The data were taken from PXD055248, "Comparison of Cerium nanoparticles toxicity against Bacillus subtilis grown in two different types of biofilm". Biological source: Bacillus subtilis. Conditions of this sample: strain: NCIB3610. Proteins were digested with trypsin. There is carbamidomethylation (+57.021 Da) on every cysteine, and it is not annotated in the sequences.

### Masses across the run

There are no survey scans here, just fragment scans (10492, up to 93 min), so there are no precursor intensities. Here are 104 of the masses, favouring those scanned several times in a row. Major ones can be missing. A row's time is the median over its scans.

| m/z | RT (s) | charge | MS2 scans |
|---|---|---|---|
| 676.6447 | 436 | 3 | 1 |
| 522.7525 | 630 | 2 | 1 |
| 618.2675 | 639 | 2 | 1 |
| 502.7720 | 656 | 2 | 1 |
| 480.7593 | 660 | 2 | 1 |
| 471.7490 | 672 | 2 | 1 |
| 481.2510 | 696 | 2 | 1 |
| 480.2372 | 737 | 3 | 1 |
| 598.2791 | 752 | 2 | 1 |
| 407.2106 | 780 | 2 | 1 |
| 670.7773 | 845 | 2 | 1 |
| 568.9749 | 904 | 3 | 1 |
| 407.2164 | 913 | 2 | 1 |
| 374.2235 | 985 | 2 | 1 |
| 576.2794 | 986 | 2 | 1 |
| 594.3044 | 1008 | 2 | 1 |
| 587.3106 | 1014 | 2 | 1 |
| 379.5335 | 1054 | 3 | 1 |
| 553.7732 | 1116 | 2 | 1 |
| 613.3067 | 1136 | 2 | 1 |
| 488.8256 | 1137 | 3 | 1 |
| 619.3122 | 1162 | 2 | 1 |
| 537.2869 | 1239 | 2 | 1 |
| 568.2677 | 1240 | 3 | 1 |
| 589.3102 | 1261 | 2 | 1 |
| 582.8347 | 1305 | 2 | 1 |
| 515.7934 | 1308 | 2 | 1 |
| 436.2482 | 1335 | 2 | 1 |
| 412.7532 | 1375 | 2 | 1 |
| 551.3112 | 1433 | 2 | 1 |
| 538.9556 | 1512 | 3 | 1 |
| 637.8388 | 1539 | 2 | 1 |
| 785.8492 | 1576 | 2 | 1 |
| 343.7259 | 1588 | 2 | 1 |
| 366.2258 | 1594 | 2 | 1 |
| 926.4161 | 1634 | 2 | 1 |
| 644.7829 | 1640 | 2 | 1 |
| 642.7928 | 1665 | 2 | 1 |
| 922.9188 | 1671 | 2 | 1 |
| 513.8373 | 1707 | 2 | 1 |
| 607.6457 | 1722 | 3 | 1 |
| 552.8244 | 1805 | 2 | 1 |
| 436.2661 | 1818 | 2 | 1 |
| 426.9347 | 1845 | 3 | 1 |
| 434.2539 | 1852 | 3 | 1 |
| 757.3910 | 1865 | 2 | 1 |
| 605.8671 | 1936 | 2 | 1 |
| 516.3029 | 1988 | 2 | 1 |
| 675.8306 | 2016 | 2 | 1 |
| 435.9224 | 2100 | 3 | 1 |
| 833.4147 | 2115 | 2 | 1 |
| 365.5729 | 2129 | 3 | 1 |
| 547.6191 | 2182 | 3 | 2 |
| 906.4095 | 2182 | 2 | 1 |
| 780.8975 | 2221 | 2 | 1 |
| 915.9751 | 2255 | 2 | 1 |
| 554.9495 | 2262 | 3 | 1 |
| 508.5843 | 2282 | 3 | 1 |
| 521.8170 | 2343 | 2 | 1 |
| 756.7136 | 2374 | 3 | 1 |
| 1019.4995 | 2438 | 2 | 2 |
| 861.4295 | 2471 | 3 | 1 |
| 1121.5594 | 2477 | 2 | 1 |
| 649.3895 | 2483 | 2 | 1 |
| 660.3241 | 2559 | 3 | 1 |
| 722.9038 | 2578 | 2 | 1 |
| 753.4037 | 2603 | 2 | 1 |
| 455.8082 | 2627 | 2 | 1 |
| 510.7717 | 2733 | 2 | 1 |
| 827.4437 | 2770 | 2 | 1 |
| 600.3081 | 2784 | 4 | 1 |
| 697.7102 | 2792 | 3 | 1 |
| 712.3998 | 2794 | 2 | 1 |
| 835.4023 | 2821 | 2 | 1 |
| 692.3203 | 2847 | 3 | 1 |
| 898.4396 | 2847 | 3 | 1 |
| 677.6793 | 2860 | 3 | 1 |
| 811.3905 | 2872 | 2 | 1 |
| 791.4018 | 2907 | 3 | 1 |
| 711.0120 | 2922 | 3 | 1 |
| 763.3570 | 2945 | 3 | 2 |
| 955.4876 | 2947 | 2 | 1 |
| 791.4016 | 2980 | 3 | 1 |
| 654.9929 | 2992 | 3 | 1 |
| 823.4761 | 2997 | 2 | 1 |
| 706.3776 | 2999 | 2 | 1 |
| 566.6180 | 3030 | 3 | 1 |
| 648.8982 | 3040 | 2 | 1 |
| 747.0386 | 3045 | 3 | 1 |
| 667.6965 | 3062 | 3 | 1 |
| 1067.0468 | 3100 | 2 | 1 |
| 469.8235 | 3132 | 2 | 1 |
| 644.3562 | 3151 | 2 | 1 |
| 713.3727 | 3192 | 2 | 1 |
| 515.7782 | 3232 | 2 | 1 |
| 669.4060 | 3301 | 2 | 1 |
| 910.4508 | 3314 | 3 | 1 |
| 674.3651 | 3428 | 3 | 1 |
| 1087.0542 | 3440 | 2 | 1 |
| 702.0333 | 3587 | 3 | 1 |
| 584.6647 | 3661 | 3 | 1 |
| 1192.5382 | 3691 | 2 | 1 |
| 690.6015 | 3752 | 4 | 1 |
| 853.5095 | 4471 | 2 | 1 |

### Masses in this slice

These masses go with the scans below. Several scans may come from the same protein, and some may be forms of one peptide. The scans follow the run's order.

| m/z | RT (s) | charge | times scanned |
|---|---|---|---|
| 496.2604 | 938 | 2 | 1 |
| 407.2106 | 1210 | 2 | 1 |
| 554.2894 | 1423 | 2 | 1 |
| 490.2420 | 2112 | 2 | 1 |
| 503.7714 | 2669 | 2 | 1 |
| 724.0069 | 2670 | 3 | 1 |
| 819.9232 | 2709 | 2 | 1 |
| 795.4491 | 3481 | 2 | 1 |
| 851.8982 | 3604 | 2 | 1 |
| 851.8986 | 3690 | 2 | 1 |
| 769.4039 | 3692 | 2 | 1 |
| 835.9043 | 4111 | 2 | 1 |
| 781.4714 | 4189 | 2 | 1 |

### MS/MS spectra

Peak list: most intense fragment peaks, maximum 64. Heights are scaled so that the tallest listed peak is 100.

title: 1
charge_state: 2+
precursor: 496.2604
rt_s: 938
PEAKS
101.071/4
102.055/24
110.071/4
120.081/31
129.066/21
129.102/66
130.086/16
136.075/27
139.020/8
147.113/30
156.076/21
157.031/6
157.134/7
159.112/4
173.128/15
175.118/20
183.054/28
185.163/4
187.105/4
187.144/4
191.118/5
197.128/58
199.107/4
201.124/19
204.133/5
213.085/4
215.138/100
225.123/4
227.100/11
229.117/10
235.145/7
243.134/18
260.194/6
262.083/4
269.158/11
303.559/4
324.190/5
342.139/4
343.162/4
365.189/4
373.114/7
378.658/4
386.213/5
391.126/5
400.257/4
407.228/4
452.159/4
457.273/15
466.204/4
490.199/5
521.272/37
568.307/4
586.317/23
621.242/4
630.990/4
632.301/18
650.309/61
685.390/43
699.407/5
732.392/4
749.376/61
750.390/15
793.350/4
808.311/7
Likeliest peptide: EIVENM(+15.99)IK 99%
Assignments: {"147.11": "y1", "260.19": "y2", "407.23": "y3", "521.27": "y4", "650.31": "y5", "749.38": "y6", "243.13": "b2", "129.10": "y1-H2O", "130.09": "y1-NH3", "457.27": "y4-CH4SO", "586.32": "y5-CH4SO", "632.30": "y5-H2O", "225.12": "b2-H2O", "324.19": "b3-H2O", "102.06": "a1", "215.14": "a2", "373.11": "int. ENM(+15.99)-H2O", "391.13": "int. ENM(+15.99)"}

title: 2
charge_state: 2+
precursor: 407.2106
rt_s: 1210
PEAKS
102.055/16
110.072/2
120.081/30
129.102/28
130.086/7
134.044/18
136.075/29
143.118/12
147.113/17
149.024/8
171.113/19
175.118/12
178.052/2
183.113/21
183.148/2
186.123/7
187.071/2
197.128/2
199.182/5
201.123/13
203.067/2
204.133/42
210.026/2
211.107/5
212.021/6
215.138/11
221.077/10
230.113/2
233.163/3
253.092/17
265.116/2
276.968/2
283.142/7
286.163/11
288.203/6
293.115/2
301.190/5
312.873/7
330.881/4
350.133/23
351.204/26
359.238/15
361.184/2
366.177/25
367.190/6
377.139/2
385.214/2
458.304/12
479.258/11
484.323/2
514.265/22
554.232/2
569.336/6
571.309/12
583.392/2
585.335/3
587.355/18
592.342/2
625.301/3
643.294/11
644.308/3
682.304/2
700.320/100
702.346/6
Likeliest peptide: IGEYFGK 95%
Assignments: {"147.11": "y1", "204.13": "y2", "351.20": "y3", "514.27": "y4", "700.32": "y6", "171.11": "b2", "129.10": "y1-H2O", "130.09": "y1-NH3", "186.12": "y2-H2O", "625.30": "y5-H2O", "143.12": "a2", "187.07": "int. GE", "265.12": "int. EY-CO", "293.12": "int. EY", "350.13": "int. GEY", "102.06": "imm E", "120.08": "imm F", "136.08": "imm Y"}

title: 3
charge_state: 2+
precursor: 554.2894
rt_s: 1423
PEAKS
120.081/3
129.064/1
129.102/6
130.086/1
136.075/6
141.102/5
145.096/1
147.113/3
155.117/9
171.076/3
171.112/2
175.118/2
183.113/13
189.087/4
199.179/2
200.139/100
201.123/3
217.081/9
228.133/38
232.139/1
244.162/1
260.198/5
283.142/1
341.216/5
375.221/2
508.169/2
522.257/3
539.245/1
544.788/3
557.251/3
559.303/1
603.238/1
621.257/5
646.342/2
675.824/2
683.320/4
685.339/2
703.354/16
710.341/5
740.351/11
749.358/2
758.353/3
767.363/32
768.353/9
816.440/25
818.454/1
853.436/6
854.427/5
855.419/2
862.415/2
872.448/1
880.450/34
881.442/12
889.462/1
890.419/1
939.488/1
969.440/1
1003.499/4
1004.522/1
Likeliest peptide: NIIGSTM(+15.99)DLK 99%
Assignments: {"147.11": "y1", "260.20": "y2", "375.22": "y3", "522.26": "y4", "710.34": "y6", "767.36": "y7", "880.45": "y8", "228.13": "b2", "341.22": "b3", "129.10": "y1-H2O", "130.09": "y1-NH3", "646.34": "y6-CH4SO", "749.36": "y7-H2O", "200.14": "a2", "171.08": "int. ST-H2O", "171.11": "int. IG", "189.09": "int. ST"}

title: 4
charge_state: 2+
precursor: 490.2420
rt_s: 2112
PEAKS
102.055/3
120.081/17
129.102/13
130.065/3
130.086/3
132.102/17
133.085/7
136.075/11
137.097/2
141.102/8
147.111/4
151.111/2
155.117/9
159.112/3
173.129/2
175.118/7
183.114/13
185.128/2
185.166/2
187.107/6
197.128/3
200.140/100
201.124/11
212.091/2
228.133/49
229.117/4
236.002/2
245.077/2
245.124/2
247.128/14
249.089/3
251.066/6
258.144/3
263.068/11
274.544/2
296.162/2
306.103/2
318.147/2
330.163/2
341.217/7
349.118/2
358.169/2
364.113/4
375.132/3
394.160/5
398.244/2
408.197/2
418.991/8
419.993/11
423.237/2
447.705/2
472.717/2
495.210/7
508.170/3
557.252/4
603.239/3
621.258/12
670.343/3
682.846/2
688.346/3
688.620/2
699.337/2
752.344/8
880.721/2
Against scan 3, the neutral mass is about 128.09 Da lighter. Recurring here: that scan's b2 and b3. Shifted by that mass: that scan's y2 to 132.10 (y1 here), y3 to 247.13 (y2 here), y4 to 394.16 (y3 here), y8 to 752.34 (y7 here).
Likeliest peptide: NIIGSTM(+15.99)DL 99%
Assignments: {"132.10": "y1", "247.13": "y2", "394.16": "y3", "495.21": "y4", "752.34": "y7", "228.13": "b2", "341.22": "b3", "398.24": "b4", "229.12": "y2-H2O", "330.16": "y3-CH4SO", "621.26": "y6-H2O", "688.35": "y7-CH4SO", "200.14": "a2", "249.09": "int. TM(+15.99)", "258.14": "int. IGS", "263.07": "int. M(+15.99)D", "364.11": "int. TM(+15.99)D"}

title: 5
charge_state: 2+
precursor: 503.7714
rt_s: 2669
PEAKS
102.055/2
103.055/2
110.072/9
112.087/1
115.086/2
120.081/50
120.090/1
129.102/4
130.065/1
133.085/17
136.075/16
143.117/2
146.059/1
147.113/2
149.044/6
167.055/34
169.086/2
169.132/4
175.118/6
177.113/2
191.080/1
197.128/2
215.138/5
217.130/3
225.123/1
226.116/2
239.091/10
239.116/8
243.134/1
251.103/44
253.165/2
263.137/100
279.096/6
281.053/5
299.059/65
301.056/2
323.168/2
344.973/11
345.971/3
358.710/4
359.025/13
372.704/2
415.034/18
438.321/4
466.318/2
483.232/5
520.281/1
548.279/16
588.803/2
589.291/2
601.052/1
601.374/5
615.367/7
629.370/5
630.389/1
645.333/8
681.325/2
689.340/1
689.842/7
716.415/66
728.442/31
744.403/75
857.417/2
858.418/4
Likeliest peptide: DYLRPVPF 95%
Assignments: {"263.14": "y2", "615.37": "y5", "728.44": "y6", "279.10": "b2", "548.28": "b4", "645.33": "b5", "323.17": "b5 2+", "744.40": "b6", "372.70": "b6 2+", "251.10": "a2", "169.13": "int. PV-CO", "197.13": "int. PV", "112.09": "imm R-NH3", "120.08": "imm F", "136.08": "imm Y"}

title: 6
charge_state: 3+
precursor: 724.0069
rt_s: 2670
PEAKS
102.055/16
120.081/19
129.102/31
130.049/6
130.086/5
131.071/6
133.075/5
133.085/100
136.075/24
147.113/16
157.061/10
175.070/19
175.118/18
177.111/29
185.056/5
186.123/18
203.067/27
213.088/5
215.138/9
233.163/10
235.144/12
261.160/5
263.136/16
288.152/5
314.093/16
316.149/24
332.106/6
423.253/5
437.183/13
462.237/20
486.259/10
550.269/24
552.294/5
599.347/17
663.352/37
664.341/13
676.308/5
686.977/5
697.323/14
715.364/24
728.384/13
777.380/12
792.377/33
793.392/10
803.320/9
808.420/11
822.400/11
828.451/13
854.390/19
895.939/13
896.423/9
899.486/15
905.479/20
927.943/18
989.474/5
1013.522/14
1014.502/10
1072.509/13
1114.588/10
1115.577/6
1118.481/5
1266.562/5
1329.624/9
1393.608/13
Likeliest peptide: SDIFGKEPDEM(+15.99)LELIM(+15.99)DR 99%
Assignments: {"175.12": "y1", "437.18": "y3", "550.27": "y4", "663.35": "y5", "792.38": "y6", "905.48": "y7", "1393.61": "y11", "697.32": "y11 2+", "854.39": "y14 2+", "927.94": "y15 2+", "203.07": "b2", "316.15": "b3", "777.38": "b7", "989.47": "b9", "1118.48": "b10", "822.40": "y14-CH4SO 2+", "895.94": "y15-CH4SO 2+", "185.06": "b2-H2O", "175.07": "a2", "288.15": "a3", "462.24": "int. FGKE", "102.06": "imm E", "120.08": "imm F"}

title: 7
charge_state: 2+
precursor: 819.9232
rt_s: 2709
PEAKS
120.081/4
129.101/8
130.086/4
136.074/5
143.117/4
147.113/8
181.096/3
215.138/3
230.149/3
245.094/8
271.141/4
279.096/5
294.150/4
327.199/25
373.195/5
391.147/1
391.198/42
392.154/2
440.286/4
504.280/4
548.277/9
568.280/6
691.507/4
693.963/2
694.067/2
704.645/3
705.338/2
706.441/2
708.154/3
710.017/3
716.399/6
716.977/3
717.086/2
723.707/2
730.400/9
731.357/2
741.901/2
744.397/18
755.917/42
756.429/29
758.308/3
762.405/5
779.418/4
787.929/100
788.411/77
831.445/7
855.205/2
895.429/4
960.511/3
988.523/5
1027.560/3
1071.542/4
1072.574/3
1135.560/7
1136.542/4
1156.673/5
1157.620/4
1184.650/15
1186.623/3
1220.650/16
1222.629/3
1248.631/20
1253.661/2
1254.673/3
Against scan 5, the neutral mass is about 632.30 Da heavier. The peaks in common include that scan's b2, b4 and b6. Moved by the same mass: scan 5's y2 to 895.43 (y7 here).
Likeliest peptide: DYLRPVPFM(+15.99)LPM(+15.99)K 99%
Assignments: {"147.11": "y1", "294.15": "y2", "391.20": "y3", "504.28": "y4", "895.43": "y7", "762.41": "y12 2+", "279.10": "b2", "548.28": "b4", "744.40": "b6", "988.52": "b8", "1135.56": "b9", "568.28": "b9 2+", "1248.63": "b10", "129.10": "y1-H2O", "130.09": "y1-NH3", "230.15": "y2-CH4SO", "327.20": "y3-CH4SO", "440.29": "y4-CH4SO", "1027.56": "y9-CH4SO", "120.08": "imm F", "136.07": "imm Y"}

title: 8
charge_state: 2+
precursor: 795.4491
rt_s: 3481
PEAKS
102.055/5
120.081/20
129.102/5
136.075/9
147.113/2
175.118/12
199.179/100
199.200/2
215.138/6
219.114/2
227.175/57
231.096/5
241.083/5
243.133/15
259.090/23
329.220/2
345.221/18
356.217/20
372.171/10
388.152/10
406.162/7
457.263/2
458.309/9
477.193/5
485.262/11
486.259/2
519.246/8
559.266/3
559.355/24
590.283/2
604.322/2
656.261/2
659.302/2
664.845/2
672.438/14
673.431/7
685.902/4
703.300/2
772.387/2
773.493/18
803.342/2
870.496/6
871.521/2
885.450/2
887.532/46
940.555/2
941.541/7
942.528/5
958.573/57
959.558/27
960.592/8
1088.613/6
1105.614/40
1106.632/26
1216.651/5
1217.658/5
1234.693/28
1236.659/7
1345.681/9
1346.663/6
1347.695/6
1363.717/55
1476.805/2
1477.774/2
Likeliest peptide: IIEEFANTLTLGLR 99%
Assignments: {"175.12": "y1", "345.22": "y3", "458.31": "y4", "559.36": "y5", "672.44": "y6", "773.49": "y7", "887.53": "y8", "958.57": "y9", "1234.69": "y11", "1363.72": "y12", "1476.81": "y13", "227.18": "b2", "356.22": "b3", "485.26": "b4", "870.50": "y8-NH3", "940.56": "y9-H2O", "941.54": "y9-NH3", "1088.61": "y10-NH3", "1216.65": "y11-H2O", "1217.66": "y11-NH3", "199.18": "a2", "457.26": "a4", "215.14": "int. TL", "219.11": "int. FA", "231.10": "int. EE-CO", "241.08": "int. EE-H2O", "243.13": "int. IE", "259.09": "int. EE", "388.15": "int. EEF-H2O", "406.16": "int. EEF", "477.19": "int. EEFA", "519.25": "int. IEEF", "102.06": "imm E", "120.08": "imm F"}

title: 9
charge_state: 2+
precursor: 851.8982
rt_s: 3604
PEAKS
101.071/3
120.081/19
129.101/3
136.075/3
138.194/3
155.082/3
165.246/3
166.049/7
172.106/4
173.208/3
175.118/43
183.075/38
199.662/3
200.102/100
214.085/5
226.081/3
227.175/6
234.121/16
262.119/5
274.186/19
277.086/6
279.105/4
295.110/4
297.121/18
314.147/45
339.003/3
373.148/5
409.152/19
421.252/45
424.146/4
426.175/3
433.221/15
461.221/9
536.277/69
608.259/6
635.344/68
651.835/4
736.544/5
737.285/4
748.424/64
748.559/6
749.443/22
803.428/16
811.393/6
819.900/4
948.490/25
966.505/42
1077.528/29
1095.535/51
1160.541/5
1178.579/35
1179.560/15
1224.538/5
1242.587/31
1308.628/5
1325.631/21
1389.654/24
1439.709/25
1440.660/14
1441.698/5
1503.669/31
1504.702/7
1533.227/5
Likeliest peptide: AQNFM(+15.99)EW(+31.99)IVDFVR 90%
Assignments: {"175.12": "y1", "274.19": "y2", "421.25": "y3", "536.28": "y4", "635.34": "y5", "748.42": "y6", "966.51": "y7", "1095.54": "y8", "1242.59": "y9", "1389.65": "y10", "1503.67": "y11", "200.10": "b2", "314.15": "b3", "461.22": "b4", "608.26": "b5", "737.29": "b6", "948.49": "y7-H2O", "1077.53": "y8-H2O", "1178.58": "y9-CH4SO", "183.08": "b2-NH3", "297.12": "b3-NH3", "172.11": "a2", "819.90": "parent-CH4SO 2+", "234.12": "int. NF-CO", "262.12": "int. NF", "277.09": "int. M(+15.99)E", "295.11": "int. FM(+15.99)", "409.15": "int. NFM(+15.99)", "101.07": "imm Q", "120.08": "imm F"}

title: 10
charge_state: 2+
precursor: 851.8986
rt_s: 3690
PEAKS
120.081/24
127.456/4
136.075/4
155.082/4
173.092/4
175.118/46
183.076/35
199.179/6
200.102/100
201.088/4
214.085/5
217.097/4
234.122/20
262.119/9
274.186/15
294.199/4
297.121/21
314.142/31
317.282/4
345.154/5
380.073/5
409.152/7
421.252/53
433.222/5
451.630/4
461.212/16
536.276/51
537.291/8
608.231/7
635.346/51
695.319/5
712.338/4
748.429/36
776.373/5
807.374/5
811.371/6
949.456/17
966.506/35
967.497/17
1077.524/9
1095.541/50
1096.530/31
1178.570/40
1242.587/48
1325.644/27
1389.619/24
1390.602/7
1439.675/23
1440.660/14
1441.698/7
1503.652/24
The same precursor as scan 9. Recurring here: that scan's y2, y3, y4, y5, y6, y7, y8 and y9.
Likeliest peptide: AQNFM(+15.99)EW(+31.99)IVDFVR 90%
Assignments: {"175.12": "y1", "274.19": "y2", "421.25": "y3", "536.28": "y4", "635.35": "y5", "748.43": "y6", "966.51": "y7", "1095.54": "y8", "1242.59": "y9", "1389.62": "y10", "695.32": "y10 2+", "200.10": "b2", "314.14": "b3", "461.21": "b4", "949.46": "y7-NH3", "1077.52": "y8-H2O", "1178.57": "y9-CH4SO", "1325.64": "y10-CH4SO", "807.37": "y12-H2O 2+", "183.08": "b2-NH3", "297.12": "b3-NH3", "234.12": "int. NF-CO", "262.12": "int. NF", "409.15": "int. NFM(+15.99)", "608.23": "int. M(+15.99)EW(+31.99)I", "120.08": "imm F"}

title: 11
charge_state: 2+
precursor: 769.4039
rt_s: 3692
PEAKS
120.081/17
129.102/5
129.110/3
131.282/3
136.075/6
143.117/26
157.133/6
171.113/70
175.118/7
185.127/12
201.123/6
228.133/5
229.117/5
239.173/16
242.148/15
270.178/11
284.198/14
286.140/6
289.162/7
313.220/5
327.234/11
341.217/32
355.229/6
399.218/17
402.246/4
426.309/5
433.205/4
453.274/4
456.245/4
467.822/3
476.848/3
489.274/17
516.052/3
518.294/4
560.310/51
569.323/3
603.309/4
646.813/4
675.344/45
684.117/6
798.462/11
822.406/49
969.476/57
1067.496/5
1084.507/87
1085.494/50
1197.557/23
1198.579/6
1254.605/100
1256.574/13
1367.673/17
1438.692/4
Likeliest peptide: VAIGLDFFDASINR 99%
Assignments: {"175.12": "y1", "289.16": "y2", "402.25": "y3", "489.27": "y4", "560.31": "y5", "675.34": "y6", "822.41": "y7", "969.48": "y8", "1084.51": "y9", "1254.61": "y11", "1367.67": "y12", "171.11": "b2", "284.20": "b3", "341.22": "b4", "569.32": "b6", "1067.50": "y9-NH3", "143.12": "a2", "313.22": "a4", "157.13": "int. AI-CO", "185.13": "int. AI", "201.12": "int. SI", "228.13": "int. IN", "229.12": "int. LD", "242.15": "int. AIG", "286.14": "int. GLD", "355.23": "int. AIGL", "433.21": "int. GLDF", "120.08": "imm F"}

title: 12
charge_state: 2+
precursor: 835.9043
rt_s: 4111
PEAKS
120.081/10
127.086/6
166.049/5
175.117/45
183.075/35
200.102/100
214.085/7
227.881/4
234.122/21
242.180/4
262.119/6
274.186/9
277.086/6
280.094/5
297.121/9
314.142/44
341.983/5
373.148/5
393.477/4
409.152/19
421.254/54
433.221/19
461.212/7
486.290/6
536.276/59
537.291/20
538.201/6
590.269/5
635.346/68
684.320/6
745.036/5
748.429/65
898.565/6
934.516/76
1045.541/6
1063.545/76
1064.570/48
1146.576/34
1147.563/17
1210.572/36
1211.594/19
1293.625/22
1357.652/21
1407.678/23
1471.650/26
Compared with scan 9, the neutral mass is about 31.99 Da lighter. Recurring here: that scan's b3, b4, y1, y2, y3, y4, y5 and y6. Moved by the same mass: scan 9's y7 to 934.52, y8 to 1063.55, y10 to 1357.65.
Likeliest peptide: AQNFM(+15.99)EWIVDFVR 99%
Assignments: {"175.12": "y1", "274.19": "y2", "421.25": "y3", "536.28": "y4", "635.35": "y5", "748.43": "y6", "934.52": "y7", "1063.55": "y8", "1210.57": "y9", "1357.65": "y10", "200.10": "b2", "314.14": "b3", "461.21": "b4", "1045.54": "y8-H2O", "183.08": "b2-NH3", "297.12": "b3-NH3", "234.12": "int. NF-CO", "262.12": "int. NF", "409.15": "int. NFM(+15.99)", "120.08": "imm F"}

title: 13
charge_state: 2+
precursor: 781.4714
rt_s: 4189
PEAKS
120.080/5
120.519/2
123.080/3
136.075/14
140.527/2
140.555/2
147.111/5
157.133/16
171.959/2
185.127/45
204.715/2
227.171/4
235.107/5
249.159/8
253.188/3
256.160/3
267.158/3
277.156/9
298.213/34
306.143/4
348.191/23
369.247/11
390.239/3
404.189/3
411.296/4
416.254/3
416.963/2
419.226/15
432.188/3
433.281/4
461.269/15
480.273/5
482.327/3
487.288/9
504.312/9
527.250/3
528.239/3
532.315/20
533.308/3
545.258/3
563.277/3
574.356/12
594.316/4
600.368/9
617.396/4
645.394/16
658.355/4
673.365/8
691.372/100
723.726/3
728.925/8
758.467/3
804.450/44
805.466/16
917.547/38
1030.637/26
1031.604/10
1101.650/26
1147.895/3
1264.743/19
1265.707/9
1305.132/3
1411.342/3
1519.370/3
Likeliest peptide: ALLYALLLPNGYLK 99%
Assignments: {"147.11": "y1", "480.27": "y4", "594.32": "y5", "691.37": "y6", "804.45": "y7", "917.55": "y8", "1030.64": "y9", "1101.65": "y10", "1264.74": "y11", "185.13": "b2", "298.21": "b3", "461.27": "b4", "532.32": "b5", "645.39": "b6", "758.47": "b7", "157.13": "a2", "504.31": "a5", "617.40": "a6", "227.17": "int. LL", "235.11": "int. YA", "348.19": "int. LYA", "411.30": "int. ALLL", "136.08": "imm Y"}

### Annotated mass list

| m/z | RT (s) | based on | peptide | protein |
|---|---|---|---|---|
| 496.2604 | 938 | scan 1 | EIVENM(+15.99)IK | secA |
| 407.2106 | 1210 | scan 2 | IGEYFGK | rhaA |
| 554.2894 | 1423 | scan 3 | NIIGSTM(+15.99)DLK | atpB |
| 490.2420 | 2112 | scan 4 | NIIGSTM(+15.99)DL | atpB |
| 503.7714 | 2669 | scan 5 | DYLRPVPF | atpB |
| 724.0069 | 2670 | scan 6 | SDIFGKEPDEM(+15.99)LELIM(+15.99)DR | secA |
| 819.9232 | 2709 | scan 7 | DYLRPVPFM(+15.99)LPM(+15.99)K | atpB |
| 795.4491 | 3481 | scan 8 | IIEEFANTLTLGLR | atpB |
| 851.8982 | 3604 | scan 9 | AQNFM(+15.99)EW(+31.99)IVDFVR | atpB |
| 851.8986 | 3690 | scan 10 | AQNFM(+15.99)EW(+31.99)IVDFVR | atpB |
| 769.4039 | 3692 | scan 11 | VAIGLDFFDASINR | rhaA |
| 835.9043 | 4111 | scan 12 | AQNFM(+15.99)EWIVDFVR | atpB |
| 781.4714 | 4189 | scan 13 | ALLYALLLPNGYLK | rhaA |

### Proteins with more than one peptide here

- Scans 1 and 6: 2 peptides of Protein translocase subunit SecA (secA, P28366). These scans cover residues 625-632 and 674-691 of its 841 residues.
- Scans 2, 11 and 13: 3 peptides of L-rhamnose isomerase (rhaA, O05264). These scans cover residues 167-173, 320-333 and 347-360 of its 424 residues.
- Scans 3, 4, 5, 7, 8, 9, 10 and 12: 6 peptides of ATP synthase subunit a (atpB, P37813). These scans cover residues 48-70 and 143-169 of its 244 residues.